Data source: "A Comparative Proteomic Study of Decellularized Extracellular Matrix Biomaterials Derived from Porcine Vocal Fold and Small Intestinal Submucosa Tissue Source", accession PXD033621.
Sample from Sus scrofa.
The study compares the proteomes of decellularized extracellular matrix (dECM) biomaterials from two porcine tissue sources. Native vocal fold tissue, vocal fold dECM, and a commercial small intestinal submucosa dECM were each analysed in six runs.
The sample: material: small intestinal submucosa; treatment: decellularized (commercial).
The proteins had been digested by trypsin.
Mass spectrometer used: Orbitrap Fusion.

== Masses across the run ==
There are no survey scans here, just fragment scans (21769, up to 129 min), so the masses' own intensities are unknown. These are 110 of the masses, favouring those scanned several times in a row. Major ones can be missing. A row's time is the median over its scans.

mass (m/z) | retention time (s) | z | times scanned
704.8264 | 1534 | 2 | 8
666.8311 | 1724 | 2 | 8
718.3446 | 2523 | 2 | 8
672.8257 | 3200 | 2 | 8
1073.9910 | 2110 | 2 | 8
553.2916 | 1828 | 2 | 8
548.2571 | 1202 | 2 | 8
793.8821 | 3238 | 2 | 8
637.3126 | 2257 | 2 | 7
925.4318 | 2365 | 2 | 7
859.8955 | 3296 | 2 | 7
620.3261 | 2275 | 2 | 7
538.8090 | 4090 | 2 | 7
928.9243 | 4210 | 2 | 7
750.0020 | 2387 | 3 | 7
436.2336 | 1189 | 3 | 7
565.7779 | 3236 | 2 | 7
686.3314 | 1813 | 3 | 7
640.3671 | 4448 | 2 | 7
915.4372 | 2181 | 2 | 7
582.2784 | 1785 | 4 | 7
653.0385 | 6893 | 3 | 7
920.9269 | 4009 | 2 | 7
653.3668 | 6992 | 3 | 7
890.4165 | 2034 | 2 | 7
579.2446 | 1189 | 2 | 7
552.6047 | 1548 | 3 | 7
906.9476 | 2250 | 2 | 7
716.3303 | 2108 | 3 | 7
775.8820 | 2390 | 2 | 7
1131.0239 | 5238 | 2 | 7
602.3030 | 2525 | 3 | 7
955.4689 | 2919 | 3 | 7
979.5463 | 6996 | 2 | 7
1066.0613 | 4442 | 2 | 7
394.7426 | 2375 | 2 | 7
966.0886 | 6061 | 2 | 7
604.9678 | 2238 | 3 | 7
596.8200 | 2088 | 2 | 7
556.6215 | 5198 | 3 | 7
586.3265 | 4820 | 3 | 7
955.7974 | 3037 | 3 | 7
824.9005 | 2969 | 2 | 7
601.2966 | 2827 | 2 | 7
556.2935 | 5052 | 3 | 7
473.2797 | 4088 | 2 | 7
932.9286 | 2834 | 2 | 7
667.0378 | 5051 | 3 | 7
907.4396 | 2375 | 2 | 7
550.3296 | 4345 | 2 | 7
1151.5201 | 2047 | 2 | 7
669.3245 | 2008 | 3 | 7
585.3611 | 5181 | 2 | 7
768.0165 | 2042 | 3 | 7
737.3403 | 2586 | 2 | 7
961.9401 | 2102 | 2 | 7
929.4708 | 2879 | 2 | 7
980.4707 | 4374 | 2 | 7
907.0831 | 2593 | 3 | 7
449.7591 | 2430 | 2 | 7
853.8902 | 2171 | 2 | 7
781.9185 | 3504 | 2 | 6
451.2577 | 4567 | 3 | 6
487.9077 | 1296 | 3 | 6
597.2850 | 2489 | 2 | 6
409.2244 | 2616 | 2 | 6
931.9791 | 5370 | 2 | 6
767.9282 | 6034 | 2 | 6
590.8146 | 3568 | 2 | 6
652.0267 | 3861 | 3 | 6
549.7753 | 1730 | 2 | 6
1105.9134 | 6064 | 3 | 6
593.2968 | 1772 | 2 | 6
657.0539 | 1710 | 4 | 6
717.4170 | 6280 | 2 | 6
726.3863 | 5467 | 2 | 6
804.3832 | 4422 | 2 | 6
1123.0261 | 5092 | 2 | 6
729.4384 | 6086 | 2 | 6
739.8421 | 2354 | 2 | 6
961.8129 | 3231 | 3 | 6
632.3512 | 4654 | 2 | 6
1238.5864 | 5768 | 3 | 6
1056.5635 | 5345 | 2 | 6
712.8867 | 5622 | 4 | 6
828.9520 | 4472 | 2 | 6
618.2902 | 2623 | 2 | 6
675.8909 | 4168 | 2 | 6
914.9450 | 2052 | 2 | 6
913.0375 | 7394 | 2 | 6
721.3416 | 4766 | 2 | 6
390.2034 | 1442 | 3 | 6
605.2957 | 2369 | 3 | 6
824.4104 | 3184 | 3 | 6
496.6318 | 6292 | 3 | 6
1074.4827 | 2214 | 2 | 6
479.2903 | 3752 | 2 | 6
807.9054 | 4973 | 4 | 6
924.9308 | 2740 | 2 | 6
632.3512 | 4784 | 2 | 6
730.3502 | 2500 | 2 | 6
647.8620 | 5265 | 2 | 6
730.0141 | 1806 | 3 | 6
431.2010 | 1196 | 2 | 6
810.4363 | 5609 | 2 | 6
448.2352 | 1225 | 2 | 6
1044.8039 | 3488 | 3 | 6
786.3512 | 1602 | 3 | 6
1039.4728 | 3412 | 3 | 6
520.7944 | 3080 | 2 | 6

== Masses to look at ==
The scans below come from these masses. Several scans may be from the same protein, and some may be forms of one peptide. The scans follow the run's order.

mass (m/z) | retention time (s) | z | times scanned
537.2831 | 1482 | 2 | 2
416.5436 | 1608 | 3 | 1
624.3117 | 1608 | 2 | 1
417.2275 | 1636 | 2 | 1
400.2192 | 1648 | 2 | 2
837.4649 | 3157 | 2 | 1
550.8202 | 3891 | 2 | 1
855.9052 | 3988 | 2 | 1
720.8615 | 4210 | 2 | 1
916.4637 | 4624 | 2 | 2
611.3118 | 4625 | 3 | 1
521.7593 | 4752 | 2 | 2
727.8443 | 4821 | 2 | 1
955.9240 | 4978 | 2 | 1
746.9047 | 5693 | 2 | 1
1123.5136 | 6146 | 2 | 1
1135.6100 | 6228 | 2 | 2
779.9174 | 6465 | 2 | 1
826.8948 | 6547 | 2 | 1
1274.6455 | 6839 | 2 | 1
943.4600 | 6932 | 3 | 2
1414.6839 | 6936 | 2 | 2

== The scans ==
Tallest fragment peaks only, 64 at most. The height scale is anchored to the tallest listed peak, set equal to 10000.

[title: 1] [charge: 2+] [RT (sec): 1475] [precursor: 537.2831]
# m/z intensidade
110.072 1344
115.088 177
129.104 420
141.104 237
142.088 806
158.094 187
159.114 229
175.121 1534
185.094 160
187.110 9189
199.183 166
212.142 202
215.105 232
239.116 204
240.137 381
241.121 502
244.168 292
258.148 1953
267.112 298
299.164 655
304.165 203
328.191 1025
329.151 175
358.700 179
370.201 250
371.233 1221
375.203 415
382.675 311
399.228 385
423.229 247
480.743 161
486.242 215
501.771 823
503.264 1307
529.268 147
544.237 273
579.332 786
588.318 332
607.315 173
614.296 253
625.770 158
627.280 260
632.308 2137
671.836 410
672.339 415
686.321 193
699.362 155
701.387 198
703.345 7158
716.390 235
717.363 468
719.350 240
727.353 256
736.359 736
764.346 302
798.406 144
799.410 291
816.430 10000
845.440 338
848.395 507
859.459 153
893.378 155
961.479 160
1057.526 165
Peak annotations:
ion	m/z
y1-NH3	158.094
y1	175.121
b3-H2O	240.137
b3	258.148
y2	304.165
int QAE	329.151
y3	375.203
y9++	480.743
y4	503.264
y6	717.363
y7-NH3	799.410
y7	816.430
Assignment: LGSVDVQAER
Match confidence: 99%
Protein: MAM domain-containing protein (A0A4X1SD52)

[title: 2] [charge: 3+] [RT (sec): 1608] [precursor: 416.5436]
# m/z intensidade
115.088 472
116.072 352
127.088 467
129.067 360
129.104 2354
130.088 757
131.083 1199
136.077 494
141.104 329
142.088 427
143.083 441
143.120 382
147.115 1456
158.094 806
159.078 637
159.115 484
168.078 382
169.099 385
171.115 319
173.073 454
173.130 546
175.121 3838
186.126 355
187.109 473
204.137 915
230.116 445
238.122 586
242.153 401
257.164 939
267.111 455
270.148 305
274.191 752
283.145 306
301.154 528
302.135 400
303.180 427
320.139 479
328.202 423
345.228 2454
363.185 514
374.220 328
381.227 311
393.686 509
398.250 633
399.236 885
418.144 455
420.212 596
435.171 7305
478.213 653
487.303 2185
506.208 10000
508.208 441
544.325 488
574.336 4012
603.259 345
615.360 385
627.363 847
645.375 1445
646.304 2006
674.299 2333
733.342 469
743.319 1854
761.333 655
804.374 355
Peak annotations:
ion	m/z
int AA-CO	115.088
int AS-CO	131.083
int AP-CO	141.104
int AA	143.083
int AV-CO	143.120
y1-NH3	158.094
int AS	159.078
int AP	169.099
int AV	171.115
y1	175.121
int ASA	230.116
int AAV	242.153
y2-NH3	257.164
y2	274.191
int ASAA	301.154
b5++	302.135
b2	320.139
y3-NH3	328.202
y3	345.228
y4-NH3	399.236
b3-NH3	418.144
b3	435.171
a4	478.213
y5	487.303
b4	506.208
y6	574.336
b5	603.259
y7-H2O	627.363
y7	645.375
a6	646.304
b6	674.299
a7	733.342
b7-H2O	743.319
b7	761.333
Assignment: RM[+31.9898]DAPASAAAVR
Match confidence: 85%
Protein: Aldo-keto reductase family 7 member A2 (AKR7A2, A0A4X1W617)

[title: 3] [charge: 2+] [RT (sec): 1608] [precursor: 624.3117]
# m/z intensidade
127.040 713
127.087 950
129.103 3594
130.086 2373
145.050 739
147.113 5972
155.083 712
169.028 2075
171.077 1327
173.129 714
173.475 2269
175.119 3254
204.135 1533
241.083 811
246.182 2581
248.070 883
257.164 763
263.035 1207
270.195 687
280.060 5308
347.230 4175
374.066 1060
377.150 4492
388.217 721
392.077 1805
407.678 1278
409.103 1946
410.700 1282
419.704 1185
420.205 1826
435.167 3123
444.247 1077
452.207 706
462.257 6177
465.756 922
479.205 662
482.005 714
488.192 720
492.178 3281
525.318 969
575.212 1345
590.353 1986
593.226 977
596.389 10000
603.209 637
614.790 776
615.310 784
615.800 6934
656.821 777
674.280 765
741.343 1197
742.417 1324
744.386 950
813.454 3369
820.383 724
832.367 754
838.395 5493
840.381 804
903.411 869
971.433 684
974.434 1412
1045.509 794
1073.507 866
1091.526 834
Peak annotations:
ion	m/z
y1	175.119
y2-NH3	257.164
b8-H2O++	407.678
b3	435.167
b9++	452.207
b10-NH3++	479.205
b4-H2O	488.192
precursor-H2O++	615.310
precursor-NH3++	615.800
b6	674.280
y8	742.417
y9	813.454
b8	832.367
b9	903.411
b10	974.434
a11	1045.509
b11	1073.507
y11	1091.526
Assignment: RM[+31.9898]DAPASAAAVR
Match confidence: 90%
Protein: Aldo-keto reductase family 7 member A2 (AKR7A2, A0A4X1W617)

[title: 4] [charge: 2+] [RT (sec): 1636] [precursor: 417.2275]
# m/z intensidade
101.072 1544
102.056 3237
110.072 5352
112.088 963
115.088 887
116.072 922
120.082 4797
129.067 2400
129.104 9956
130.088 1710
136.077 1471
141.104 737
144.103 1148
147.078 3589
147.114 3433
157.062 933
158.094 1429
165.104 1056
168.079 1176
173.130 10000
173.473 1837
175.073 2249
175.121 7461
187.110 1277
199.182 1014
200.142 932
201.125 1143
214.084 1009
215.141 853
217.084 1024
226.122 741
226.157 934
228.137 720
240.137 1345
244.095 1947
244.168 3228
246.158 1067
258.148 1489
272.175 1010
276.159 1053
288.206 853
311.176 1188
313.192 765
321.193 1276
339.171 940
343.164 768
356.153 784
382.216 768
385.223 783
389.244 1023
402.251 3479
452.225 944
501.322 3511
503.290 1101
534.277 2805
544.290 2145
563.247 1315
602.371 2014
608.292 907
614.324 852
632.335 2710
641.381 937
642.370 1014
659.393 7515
Peak annotations:
ion	m/z
R-NH3 immonium	112.088
a2	147.078
b2-H2O	157.062
y1-NH3	158.094
b2	175.073
y1	175.121
b3-H2O	214.084
int GTV-H2O	240.137
int GTV	258.148
y2	288.206
y6-H2O++	321.193
y3-NH3	385.223
y3	402.251
y4	501.322
y5	602.371
y6-H2O	641.381
y6-NH3	642.370
y6	659.393
Assignment: SSGTVNIR
Match confidence: 99%
Protein: threonine--tRNA ligase (TARS1, A0A8D1X1G7)

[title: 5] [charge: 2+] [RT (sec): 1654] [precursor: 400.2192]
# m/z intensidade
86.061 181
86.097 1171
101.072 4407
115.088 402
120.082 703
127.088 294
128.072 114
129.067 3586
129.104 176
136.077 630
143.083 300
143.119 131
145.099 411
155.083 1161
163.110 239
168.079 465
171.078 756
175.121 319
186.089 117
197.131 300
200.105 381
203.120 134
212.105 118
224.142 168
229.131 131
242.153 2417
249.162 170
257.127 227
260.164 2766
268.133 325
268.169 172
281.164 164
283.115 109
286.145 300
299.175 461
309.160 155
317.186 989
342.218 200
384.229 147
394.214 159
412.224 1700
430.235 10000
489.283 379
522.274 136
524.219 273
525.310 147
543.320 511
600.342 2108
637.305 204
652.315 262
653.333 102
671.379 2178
Peak annotations: none
Assignment: none found

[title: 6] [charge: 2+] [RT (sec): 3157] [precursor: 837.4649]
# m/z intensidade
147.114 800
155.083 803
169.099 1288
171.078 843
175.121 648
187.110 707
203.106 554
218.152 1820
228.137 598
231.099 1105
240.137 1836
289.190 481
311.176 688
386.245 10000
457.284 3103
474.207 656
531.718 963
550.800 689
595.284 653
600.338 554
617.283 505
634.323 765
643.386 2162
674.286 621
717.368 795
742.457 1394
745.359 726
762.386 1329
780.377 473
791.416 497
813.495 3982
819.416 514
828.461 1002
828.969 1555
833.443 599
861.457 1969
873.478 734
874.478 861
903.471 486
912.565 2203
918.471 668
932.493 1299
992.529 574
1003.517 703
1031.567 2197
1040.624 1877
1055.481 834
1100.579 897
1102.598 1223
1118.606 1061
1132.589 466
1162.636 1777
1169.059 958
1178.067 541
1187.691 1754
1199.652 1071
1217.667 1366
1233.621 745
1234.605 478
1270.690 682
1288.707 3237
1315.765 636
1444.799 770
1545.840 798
Peak annotations:
ion	m/z
y1	147.114
int AP	169.099
int VS	187.110
int TE-CO	203.106
y2	218.152
int QV	228.137
int TE	231.099
int APA	240.137
y3	289.190
int APAA	311.176
y4	386.245
y5	457.284
b10-H2O++	550.800
b11-H2O++	600.338
b5	634.323
y7	643.386
y8	742.457
b6-NH3	745.359
b6	762.386
y9	813.495
precursor-H2O++	828.461
precursor-NH3++	828.969
b7	861.457
y10	912.565
b8	932.493
b9	1031.567
y11	1040.624
b10-H2O	1100.579
b10	1118.606
y12	1187.691
b11-H2O	1199.652
b11	1217.667
b12-H2O	1270.690
b12	1288.707
y13	1315.765
y14	1444.799
y15	1545.840
Assignment: KTEQFQVAVSVAPAAK
Match confidence: 99%
Protein: Inter-alpha-trypsin inhibitor heavy chain H4 (ITIH4, P79263)

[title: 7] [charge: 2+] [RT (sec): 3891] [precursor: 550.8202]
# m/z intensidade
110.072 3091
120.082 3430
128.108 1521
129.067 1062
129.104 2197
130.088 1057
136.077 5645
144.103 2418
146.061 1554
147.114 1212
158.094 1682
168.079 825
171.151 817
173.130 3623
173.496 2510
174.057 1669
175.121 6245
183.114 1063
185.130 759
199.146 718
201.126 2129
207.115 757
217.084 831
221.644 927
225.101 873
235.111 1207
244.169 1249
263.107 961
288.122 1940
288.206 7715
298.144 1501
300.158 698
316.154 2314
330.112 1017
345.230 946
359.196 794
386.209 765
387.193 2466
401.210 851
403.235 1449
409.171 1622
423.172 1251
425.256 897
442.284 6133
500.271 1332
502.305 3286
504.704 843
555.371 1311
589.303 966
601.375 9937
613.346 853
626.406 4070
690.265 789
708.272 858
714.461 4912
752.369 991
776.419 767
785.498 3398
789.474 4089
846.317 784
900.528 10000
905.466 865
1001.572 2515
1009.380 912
Peak annotations:
ion	m/z
y1-NH3	158.094
int VV-CO	171.151
a2	173.130
y1	175.121
b2-H2O	183.114
int AI	185.130
int VV	199.146
b2	201.126
int TD	217.084
int TDA	288.122
b3-H2O	298.144
int DAI	300.158
b3	316.154
a4	359.196
y3-NH3	386.209
b4	387.193
int TDAI	401.210
y3	403.235
y4	502.305
y5	601.375
y6	714.461
y7	785.498
y8	900.528
y9	1001.572
Assignment: VTDAIVVLDR
Match confidence: 98%
Protein: Uridine 5'-monophosphate synthase (UMPS, F1SQ55)

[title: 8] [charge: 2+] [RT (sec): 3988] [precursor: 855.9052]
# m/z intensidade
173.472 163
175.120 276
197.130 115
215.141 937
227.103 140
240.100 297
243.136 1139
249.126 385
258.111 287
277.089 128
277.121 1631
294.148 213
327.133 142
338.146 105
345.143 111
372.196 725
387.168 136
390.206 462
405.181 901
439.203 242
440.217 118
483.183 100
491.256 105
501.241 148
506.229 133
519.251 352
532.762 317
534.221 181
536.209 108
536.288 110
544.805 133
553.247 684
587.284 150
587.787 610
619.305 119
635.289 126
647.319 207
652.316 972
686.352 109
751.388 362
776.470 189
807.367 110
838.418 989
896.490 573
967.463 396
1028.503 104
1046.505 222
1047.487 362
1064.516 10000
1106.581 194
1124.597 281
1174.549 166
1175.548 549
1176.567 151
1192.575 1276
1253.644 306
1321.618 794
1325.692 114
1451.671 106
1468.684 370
Peak annotations:
ion	m/z
y1	175.120
a2	215.141
int PE	227.103
int EQ-H2O	240.100
b2	243.136
int FE-CO	249.126
int EQ	258.111
int FE	277.121
b3-H2O	372.196
int FEQ-H2O	387.168
b3	390.206
int FEQ	405.181
y3	439.203
a4	491.256
b4-H2O	501.241
b4	519.251
y9++	532.762
y4	553.247
y10-H2O++	587.787
y5-NH3	635.289
y5	652.316
y6	751.388
y7	838.418
y8	967.463
y9-H2O	1046.505
y9-NH3	1047.487
y9	1064.516
y10-NH3	1175.548
y10	1192.575
y11	1321.618
y12-NH3	1451.671
y12	1468.684
Assignment: EIFEQPESVVNTM[+31.9898]R
Match confidence: 90%
Protein: glutamine--fructose-6-phosphate transaminase (isomerizing) (GFAT1, E1U318)

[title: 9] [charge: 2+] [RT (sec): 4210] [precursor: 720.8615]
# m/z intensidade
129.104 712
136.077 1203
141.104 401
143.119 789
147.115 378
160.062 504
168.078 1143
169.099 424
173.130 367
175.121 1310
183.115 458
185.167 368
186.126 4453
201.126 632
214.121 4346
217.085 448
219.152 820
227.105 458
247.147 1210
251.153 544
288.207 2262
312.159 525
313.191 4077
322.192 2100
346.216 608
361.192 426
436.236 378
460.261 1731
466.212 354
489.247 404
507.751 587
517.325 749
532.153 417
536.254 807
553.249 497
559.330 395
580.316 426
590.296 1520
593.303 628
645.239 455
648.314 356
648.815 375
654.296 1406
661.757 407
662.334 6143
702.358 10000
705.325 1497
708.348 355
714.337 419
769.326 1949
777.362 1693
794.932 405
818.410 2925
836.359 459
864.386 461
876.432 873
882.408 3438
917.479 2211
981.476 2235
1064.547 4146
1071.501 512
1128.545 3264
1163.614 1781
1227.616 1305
Peak annotations:
ion	m/z
y1	175.121
a2	186.126
b2	214.121
b3	313.191
int VVF	346.216
b4	460.261
y4	466.212
y5-CH4SO	489.247
y5	553.249
b5	559.330
y6-CH4SO	590.296
y6	654.296
y7-CH4SO	705.325
y7	769.326
y8-CH4SO	818.410
y8	882.408
y9-CH4SO	917.479
y9	981.476
y10-CH4SO	1064.547
y10	1128.545
y11-CH4SO	1163.614
y11	1227.616
Assignment: NVVFVIDTSGSM[+15.9949]R
Match confidence: 99%
Protein: a variant or close relative of Inter-alpha-trypsin inhibitor heavy chain H4 (ITIH4, P79263)

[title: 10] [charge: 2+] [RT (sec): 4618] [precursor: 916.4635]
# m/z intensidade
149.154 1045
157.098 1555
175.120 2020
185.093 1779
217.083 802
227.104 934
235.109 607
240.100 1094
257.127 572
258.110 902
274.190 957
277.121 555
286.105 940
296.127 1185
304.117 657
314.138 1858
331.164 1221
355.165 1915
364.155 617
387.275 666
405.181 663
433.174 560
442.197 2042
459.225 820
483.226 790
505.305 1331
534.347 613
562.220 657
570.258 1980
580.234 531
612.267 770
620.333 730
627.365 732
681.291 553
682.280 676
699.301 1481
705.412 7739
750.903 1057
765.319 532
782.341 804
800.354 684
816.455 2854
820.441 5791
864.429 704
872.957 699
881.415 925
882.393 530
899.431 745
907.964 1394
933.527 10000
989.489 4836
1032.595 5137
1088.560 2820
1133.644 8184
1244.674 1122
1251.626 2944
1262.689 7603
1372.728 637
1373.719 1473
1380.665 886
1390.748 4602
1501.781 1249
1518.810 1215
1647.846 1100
Peak annotations:
ion	m/z
a2	157.098
y1	175.120
b2	185.093
int PE	227.104
int EQ-H2O	240.100
int QQ	257.127
int EQ	258.110
y2	274.190
b3-H2O	296.127
b3	314.138
int PEQ	355.165
y3	387.275
b4	442.197
int PEQQ	483.226
y4	534.347
b5	570.258
int PEQQE	612.267
b6-H2O	681.291
b6-NH3	682.280
b6	699.301
y6	705.412
y13-H2O++	750.903
b7-H2O	782.341
b7	800.354
y7	820.441
y15++	872.957
b8-H2O	881.415
b8-NH3	882.393
precursor-NH3++	907.964
y8	933.527
y9	1032.595
y10	1133.644
y11-H2O	1244.674
y11	1262.689
y12-H2O	1372.728
y12-NH3	1373.719
y12	1390.748
y13-NH3	1501.781
y13	1518.810
y14	1647.846
Assignment: SPEQQETVLDGNFIVR
Match confidence: 99%
Protein: Inter-alpha-trypsin inhibitor heavy chain H4 (ITIH4, P79263)

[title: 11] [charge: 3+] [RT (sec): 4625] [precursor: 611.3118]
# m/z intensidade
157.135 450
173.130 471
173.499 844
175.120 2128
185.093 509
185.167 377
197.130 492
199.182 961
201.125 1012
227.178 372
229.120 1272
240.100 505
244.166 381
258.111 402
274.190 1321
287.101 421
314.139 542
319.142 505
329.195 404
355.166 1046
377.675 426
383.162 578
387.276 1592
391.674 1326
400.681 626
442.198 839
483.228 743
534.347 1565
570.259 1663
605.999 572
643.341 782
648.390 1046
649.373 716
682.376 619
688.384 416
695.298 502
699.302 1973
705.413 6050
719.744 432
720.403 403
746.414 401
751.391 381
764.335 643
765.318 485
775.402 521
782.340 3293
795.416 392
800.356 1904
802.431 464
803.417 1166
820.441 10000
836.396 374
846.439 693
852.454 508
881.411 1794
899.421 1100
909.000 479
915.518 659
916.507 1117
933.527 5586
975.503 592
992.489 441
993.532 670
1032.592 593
The same neutral mass as scan 10, in a different charge state and at about the same time. Recurring here: that scan's y1, y2, y3, y4, y6, y7, y8 and y9.
Peak annotations:
ion	m/z
int TV-CO	173.130
y1	175.120
b2	185.093
int TV	201.125
int LD	229.120
int EQ-H2O	240.100
int EQ	258.111
y2	274.190
int DGN	287.101
b3	314.139
int GNF	319.142
int PEQ	355.166
y3	387.276
b4	442.198
int PEQQ	483.228
y4	534.347
b5	570.259
y5	648.390
y6-NH3	688.384
b6	699.302
y6	705.413
y13-NH3++	751.391
b7-H2O	782.340
b7	800.356
y7-H2O	802.431
y7-NH3	803.417
y7	820.441
b8-H2O	881.411
b8	899.421
y8-H2O	915.518
y8-NH3	916.507
y8	933.527
y9	1032.592
Assignment: SPEQQETVLDGNFIVR
Match confidence: 99%
Protein: Inter-alpha-trypsin inhibitor heavy chain H4 (ITIH4, P79263)

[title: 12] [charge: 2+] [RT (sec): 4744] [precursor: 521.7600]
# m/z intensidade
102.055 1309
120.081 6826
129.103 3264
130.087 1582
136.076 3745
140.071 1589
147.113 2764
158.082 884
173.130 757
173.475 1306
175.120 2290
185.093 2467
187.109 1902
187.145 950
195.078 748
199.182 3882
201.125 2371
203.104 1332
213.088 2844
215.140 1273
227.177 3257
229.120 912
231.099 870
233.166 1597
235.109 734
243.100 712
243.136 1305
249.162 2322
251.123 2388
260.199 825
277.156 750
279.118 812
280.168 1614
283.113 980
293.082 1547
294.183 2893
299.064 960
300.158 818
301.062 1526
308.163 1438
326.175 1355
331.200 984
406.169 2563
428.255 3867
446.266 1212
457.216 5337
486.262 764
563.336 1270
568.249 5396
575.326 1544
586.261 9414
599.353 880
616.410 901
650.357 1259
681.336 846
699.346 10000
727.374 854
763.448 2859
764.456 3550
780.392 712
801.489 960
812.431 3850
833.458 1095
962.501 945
Peak annotations:
ion	m/z
a1	102.055
F immonium	120.081
y1-H2O	129.103
y1-NH3	130.087
y1	147.113
int TL-CO	187.145
int LL-CO	199.182
a2	203.104
b2-H2O	213.088
int TL	215.140
int LL	227.177
b2	231.099
int LE	243.136
y2-NH3	277.156
int EM[+31.9898]	293.082
y2	294.183
b3-H2O	326.175
int LEM[+31.9898]	406.169
y3	457.216
y4-H2O	568.249
y4	586.261
y5-H2O	681.336
y5	699.346
y6	812.431
Assignment: ETLLEM[+31.9898]FK
Match confidence: 90%
Protein: threonine--tRNA ligase (TARS1, A0A8D1X1G7)

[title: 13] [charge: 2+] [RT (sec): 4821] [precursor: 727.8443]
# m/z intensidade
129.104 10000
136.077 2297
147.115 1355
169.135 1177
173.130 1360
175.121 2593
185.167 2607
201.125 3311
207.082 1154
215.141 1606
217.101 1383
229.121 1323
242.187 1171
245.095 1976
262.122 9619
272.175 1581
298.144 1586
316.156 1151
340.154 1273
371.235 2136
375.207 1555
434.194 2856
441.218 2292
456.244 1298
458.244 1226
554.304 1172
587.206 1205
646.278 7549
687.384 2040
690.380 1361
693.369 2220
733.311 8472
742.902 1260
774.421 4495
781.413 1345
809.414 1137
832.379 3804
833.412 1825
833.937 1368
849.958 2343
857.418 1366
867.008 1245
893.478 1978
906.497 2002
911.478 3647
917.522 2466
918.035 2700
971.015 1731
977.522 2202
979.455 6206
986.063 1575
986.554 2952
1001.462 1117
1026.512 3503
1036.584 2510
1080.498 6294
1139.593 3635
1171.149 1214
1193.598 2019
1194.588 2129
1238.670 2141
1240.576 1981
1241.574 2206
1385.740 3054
Peak annotations:
ion	m/z
y1-H2O	129.104
y1	147.115
b2-NH3	245.095
b2	262.122
b3	375.207
y4	434.194
b4-H2O	458.244
y6	646.278
y7	733.311
y8	832.379
y9	979.455
y10	1080.498
Assignment: FNLTFVSPDGDDK
Match confidence: 99%
Protein: threonine--tRNA ligase (TARS1, A0A8D1X1G7)
Probably co-isolated: IKELDVVFVLDHSSSIQPR/3 at m/z 728.07, with y1 175.121, y2 272.175, b3 371.235, y6 687.384, y7 774.421, y8 911.478, y9 1026.512, y10 1139.593, y11 1238.670, y12 1385.740

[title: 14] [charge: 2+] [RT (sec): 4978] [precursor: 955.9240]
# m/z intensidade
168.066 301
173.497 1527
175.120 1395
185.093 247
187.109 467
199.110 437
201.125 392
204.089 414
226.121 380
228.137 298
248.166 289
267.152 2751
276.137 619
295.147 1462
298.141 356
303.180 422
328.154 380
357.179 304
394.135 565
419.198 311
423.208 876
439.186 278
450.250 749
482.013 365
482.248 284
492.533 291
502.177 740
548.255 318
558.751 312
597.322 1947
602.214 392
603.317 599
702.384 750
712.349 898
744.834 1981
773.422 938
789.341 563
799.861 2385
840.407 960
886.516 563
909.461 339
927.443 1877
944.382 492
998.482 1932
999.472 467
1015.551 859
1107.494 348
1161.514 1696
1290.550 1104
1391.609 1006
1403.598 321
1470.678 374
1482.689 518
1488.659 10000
Peak annotations:
ion	m/z
y1	175.120
int PT	199.110
int QP	226.121
a2	267.152
int FQ	276.137
b2	295.147
y2	303.180
int PTE	328.154
int TEM[+31.9898]	394.135
b3	423.208
y3	450.250
y4	597.322
y5	712.349
y12++	744.834
y13-H2O++	799.861
y6	840.407
y7	927.443
y8	998.482
y9	1161.514
y10	1290.550
y11	1391.609
y12	1488.659
Assignment: FFQPTEM[+31.9898]ASQDFFQR
Match confidence: 90%
Protein: AP-2 complex subunit alpha (A0A480T870)

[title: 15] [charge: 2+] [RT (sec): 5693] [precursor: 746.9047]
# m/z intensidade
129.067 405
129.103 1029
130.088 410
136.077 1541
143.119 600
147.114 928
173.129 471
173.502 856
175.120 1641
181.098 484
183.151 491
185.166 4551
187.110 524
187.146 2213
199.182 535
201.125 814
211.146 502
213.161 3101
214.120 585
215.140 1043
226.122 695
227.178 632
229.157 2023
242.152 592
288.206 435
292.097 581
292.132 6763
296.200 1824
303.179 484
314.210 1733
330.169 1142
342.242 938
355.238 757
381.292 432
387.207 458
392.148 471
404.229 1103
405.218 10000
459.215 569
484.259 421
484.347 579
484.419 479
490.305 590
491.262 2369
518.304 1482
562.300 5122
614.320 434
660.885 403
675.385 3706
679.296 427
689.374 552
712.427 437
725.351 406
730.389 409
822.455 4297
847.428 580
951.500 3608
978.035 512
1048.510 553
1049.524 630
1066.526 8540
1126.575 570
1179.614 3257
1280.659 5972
Peak annotations:
ion	m/z
int VT-CO	173.129
y1	175.120
a2	185.166
int TL-CO	187.146
int VT	201.125
b2	213.161
int TL	215.140
b3-H2O	296.200
y2	303.179
b3	314.210
int TLD	330.169
int DEF	392.148
y3	404.229
int TLDE	459.215
y4	491.262
y5	562.300
y6	675.385
y7	822.455
y8	951.500
y9-H2O	1048.510
y9	1066.526
y10	1179.614
y11	1280.659
Assignment: LVTLDEFLASTQR
Match confidence: 99%
Protein: Nucleobindin-1 (NUCB1, A0A8D0R5B8)

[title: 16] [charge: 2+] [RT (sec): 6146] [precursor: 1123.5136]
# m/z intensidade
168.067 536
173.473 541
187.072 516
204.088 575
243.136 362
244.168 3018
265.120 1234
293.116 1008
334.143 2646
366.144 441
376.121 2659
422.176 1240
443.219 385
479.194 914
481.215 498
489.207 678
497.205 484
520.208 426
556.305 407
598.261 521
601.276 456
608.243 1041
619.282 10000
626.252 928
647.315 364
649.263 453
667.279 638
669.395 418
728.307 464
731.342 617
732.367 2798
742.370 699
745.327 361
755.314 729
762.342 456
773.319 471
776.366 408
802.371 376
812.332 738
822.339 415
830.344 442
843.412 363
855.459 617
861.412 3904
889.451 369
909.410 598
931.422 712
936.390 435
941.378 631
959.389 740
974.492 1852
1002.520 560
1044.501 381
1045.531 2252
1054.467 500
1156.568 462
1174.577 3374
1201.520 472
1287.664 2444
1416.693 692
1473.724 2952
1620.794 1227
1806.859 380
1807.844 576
Peak annotations:
ion	m/z
int GE	187.072
int EI	243.136
y2	244.168
a2	265.120
b2	293.116
int FGE	334.143
int PM[+31.9898]D	376.121
b3-H2O	422.176
int EIEA	443.219
b4-H2O	479.194
int FGEF	481.215
int LPM[+31.9898]D	489.207
b4	497.205
a5	598.261
y5-H2O	601.276
b5-H2O	608.243
y5	619.282
b5	626.252
y6	732.367
a6	745.327
b6-H2O	755.314
b6	773.319
b7-H2O	812.332
b7	830.344
y7-H2O	843.412
y7	861.412
b8-H2O	941.378
b8	959.389
y8	974.492
y9	1045.531
b9-H2O	1054.467
y10-H2O	1156.568
y10	1174.577
b10	1201.520
y11	1287.664
y12	1416.693
y13	1473.724
y14	1620.794
y16	1806.859
Assignment: EYFGEFGEIEAIELPM[+31.9898]DPK
Match confidence: 90%
Protein: Heterogeneous nuclear ribonucleoprotein A/B (A0A8D0PR12)

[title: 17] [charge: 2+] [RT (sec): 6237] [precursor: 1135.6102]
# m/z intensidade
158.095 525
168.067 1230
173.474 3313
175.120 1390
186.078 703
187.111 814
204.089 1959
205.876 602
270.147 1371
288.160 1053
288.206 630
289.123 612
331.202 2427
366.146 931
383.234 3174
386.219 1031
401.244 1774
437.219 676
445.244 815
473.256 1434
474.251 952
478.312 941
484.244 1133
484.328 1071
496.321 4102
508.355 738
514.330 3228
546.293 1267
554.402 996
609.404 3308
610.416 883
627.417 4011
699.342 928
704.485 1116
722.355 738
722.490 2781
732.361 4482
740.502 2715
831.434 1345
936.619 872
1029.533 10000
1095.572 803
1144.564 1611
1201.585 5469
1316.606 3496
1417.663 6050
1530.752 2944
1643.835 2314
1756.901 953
Peak annotations:
ion	m/z
b2	187.111
b3-H2O	270.147
b3	288.160
y3	331.202
b4-H2O	383.234
b4	401.244
y4	445.244
int PTVGE	484.244
b5-H2O	496.321
b5	514.330
y5	546.293
b6-H2O	609.404
b6	627.417
b7-H2O	722.490
y7	732.361
b7	740.502
y8	831.434
b9-H2O	936.619
y10	1029.533
y11	1144.564
y12	1201.585
y13	1316.606
y14	1417.663
y15	1530.752
y16	1643.835
Assignment: SVTLIILLTDGDPTVGETNPSK
Match confidence: 99%
Protein: a variant or close relative of Inter-alpha-trypsin inhibitor heavy chain H4 (ITIH4, P79263)

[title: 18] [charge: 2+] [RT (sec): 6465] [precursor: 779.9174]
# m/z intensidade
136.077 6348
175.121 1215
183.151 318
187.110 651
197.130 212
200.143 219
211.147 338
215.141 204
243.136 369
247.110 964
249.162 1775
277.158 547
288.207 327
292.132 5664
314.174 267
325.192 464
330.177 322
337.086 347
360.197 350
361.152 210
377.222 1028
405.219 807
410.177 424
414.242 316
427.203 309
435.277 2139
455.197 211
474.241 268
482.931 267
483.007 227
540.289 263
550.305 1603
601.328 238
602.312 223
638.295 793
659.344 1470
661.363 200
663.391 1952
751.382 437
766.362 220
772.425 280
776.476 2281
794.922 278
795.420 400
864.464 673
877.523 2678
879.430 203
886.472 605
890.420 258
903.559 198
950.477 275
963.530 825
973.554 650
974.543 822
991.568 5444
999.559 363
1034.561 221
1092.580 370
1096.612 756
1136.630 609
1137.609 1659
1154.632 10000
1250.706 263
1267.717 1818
Peak annotations:
ion	m/z
Y immonium	136.077
y1	175.121
int TL-H2O	197.130
int TL	215.141
int YI-CO	249.162
int YI	277.158
y2	288.207
b3	292.132
a4	377.222
b4	405.219
y3	435.277
y4	550.305
y5	663.391
y6	776.476
y7	877.523
b8-NH3	879.430
y8-H2O	973.554
y8-NH3	974.543
y8	991.568
y9-H2O	1136.630
y9-NH3	1137.609
y9	1154.632
y10	1267.717
Assignment: GAYIYNTLIDFIR
Match confidence: 99%
Protein: threonine--tRNA ligase (TARS1, A0A8D1X1G7)

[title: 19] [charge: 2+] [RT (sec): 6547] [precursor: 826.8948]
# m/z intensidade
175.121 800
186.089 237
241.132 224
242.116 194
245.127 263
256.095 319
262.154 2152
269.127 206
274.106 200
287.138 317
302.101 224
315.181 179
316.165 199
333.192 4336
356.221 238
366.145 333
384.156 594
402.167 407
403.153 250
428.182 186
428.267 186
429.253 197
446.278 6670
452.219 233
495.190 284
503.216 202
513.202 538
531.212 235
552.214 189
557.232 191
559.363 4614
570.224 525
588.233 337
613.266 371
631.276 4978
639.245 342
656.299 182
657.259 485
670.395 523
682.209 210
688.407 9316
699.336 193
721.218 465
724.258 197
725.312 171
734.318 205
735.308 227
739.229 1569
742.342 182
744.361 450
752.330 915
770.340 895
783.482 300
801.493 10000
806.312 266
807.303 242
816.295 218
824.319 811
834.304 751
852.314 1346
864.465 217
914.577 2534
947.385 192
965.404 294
Peak annotations:
ion	m/z
y1	175.121
b3	186.089
y2-NH3	245.127
int GTD-H2O	256.095
y2	262.154
b4-H2O	269.127
int GTD	274.106
b4	287.138
int DEG	302.101
y3-H2O	315.181
y3-NH3	316.165
y3	333.192
int LIE	356.221
b5-H2O	384.156
b5	402.167
int GTDE	403.153
y4-H2O	428.267
y4-NH3	429.253
y4	446.278
a6	503.216
b6-H2O	513.202
b6	531.212
y5	559.363
b7-H2O	570.224
b7	588.233
y6-H2O	670.395
y6	688.407
b8-H2O	721.218
b8	739.229
y7-H2O	783.482
y7	801.493
a9	824.319
b9-H2O	834.304
b9	852.314
y8	914.577
b10-H2O	947.385
b10	965.404
Assignment: GAGTDEGC[+47.9847]LIEILASR
Match confidence: 90%
Protein: Annexin A4 (ANXA4, P08132)

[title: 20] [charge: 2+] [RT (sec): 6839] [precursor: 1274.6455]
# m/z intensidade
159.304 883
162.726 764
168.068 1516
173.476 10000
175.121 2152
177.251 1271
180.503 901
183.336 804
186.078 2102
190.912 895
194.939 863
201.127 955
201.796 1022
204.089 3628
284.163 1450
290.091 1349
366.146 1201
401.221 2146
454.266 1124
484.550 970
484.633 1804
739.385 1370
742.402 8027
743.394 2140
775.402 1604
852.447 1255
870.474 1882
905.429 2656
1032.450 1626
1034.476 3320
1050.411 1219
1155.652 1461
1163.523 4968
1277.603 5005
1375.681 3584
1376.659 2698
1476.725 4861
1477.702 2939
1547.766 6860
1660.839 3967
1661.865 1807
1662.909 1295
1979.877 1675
Peak annotations:
ion	m/z
y1	175.121
b2	201.127
b3-H2O	284.163
y3	401.221
y6	742.402
b8	775.402
b9-H2O	870.474
y7	905.429
y8	1034.476
b12-H2O	1155.652
y9	1163.523
y11	1375.681
y12	1476.725
y13	1547.766
y14	1660.839
Assignment: LSTVASTDILATVLEEM[+31.9898]PPFPER
Match confidence: 90%
Protein: a variant or close relative of AP-2 complex subunit alpha (A0A480T870)

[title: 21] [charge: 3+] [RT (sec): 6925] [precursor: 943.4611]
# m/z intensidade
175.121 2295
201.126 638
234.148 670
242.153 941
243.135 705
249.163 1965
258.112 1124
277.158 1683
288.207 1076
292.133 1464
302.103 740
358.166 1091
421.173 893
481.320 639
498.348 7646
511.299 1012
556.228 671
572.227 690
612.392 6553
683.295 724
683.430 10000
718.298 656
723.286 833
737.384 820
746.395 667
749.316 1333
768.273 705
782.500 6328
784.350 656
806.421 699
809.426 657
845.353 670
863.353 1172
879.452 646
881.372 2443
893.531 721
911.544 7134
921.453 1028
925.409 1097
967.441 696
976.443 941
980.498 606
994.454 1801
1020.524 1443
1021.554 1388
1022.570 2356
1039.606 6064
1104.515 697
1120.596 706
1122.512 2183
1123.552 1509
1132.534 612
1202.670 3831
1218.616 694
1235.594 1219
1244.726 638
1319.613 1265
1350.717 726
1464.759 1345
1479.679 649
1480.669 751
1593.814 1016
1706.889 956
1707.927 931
Peak annotations:
ion	m/z
y1	175.121
int LQ	242.153
a2	249.163
int QE	258.112
b2	277.158
y2	288.207
int YQ	292.133
int LED	358.166
y4-NH3	481.320
y4	498.348
y9-H2O++	511.299
y5	612.392
y6	683.430
y7	782.500
b8-H2O	863.353
b8	881.372
y8-H2O	893.531
y8	911.544
b9-H2O	976.443
b9	994.454
y9-NH3	1022.570
y9	1039.606
b10	1122.512
y10	1202.670
b11	1235.594
y12	1464.759
b13	1479.679
b13 M+1	1480.669
y13	1593.814
y14	1706.889
Assignment: IYEDSDSALQLEDFYQEVANPLLR
Match confidence: 99%
Protein: Inter-alpha-trypsin inhibitor heavy chain H4 (ITIH4, P79263)

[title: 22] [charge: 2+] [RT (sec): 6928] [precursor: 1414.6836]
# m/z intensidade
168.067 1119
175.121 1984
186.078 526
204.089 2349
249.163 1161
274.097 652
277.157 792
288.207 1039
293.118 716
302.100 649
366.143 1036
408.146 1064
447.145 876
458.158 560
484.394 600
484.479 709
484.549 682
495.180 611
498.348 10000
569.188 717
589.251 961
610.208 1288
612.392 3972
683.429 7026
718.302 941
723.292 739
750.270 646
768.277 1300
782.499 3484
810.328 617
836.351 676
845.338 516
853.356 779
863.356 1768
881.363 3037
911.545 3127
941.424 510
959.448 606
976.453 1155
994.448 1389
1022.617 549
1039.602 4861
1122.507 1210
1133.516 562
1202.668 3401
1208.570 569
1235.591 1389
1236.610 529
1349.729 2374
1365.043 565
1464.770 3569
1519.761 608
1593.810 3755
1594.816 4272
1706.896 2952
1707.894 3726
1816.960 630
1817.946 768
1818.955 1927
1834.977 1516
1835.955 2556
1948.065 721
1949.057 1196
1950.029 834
Same neutral mass as scan 21, at another charge and at about the same time. Recurring here: scan 21's y6, y7, y8, y9, y10, y12, y13 and y14.
Peak annotations:
ion	m/z
y1	175.121
a2	249.163
b2	277.157
y2	288.207
int YE	293.118
int YED	408.146
int EDSD	447.145
int YEDS	495.180
y4	498.348
y5	612.392
y6	683.429
b6	723.292
y7	782.499
b7	810.328
b8-H2O	863.356
b8	881.363
y8	911.545
b9	994.448
y9	1039.602
b10	1122.507
y10	1202.668
b11	1235.591
y11	1349.729
y12	1464.770
y13	1593.810
y13 M+1	1594.816
y14	1706.896
y14 M+1	1707.894
y15-H2O	1816.960
y15-NH3	1817.946
y15	1834.977
y16	1948.065
y16 M+1	1949.057
Assignment: IYEDSDSALQLEDFYQEVANPLLR
Match confidence: 99%
Protein: Inter-alpha-trypsin inhibitor heavy chain H4 (ITIH4, P79263)

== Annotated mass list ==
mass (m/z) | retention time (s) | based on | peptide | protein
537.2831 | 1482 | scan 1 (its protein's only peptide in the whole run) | LGSVDVQAER | MAM domain-containing protein (A0A4X1SD52) (rests on one peptide)
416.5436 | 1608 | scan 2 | RM[+31.9898]DAPASAAAVR | AKR7A2
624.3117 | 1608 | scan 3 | RM[+31.9898]DAPASAAAVR | AKR7A2
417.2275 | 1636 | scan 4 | SSGTVNIR | TARS1
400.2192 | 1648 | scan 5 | unknown | -
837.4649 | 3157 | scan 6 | KTEQFQVAVSVAPAAK | ITIH4
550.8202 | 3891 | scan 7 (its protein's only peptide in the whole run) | VTDAIVVLDR | UMPS (rests on one peptide)
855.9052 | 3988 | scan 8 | EIFEQPESVVNTM[+31.9898]R | GFAT1
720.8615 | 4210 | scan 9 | NVVFVIDTSGSM[+15.9949]R | a variant or close relative of ITIH4
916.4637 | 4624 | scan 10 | SPEQQETVLDGNFIVR | ITIH4
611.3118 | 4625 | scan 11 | SPEQQETVLDGNFIVR | ITIH4
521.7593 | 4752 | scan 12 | ETLLEM[+31.9898]FK | TARS1
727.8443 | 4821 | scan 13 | FNLTFVSPDGDDK | TARS1
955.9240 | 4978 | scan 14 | FFQPTEM[+31.9898]ASQDFFQR | AP-2 complex subunit alpha (A0A480T870)
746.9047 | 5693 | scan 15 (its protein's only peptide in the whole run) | LVTLDEFLASTQR | NUCB1 (rests on one peptide)
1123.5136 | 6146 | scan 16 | EYFGEFGEIEAIELPM[+31.9898]DPK | Heterogeneous nuclear ribonucleoprotein A/B (A0A8D0PR12)
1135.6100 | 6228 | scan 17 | SVTLIILLTDGDPTVGETNPSK | a variant or close relative of ITIH4
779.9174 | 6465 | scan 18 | GAYIYNTLIDFIR | TARS1
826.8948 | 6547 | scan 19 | GAGTDEGC[+47.9847]LIEILASR | ANXA4
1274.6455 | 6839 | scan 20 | LSTVASTDILATVLEEM[+31.9898]PPFPER | a variant or close relative of AP-2 complex subunit alpha (A0A480T870)
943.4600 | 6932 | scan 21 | IYEDSDSALQLEDFYQEVANPLLR | ITIH4
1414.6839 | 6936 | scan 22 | IYEDSDSALQLEDFYQEVANPLLR | ITIH4

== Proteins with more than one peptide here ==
- Scans 4, 12, 13 and 18: 4 peptides of threonine--tRNA ligase (TARS1, A0A8D1X1G7). These scans cover residues 226-233, 351-363, 573-585 and 684-691 of its 725 residues.
- Scans 6, 9, 10, 11, 17, 21 and 22: 5 peptides of Inter-alpha-trypsin inhibitor heavy chain H4 (ITIH4, P79263) or of its close relatives.
- Scans 14 and 20: 2 peptides of AP-2 complex subunit alpha (A0A480T870) or of its close relatives.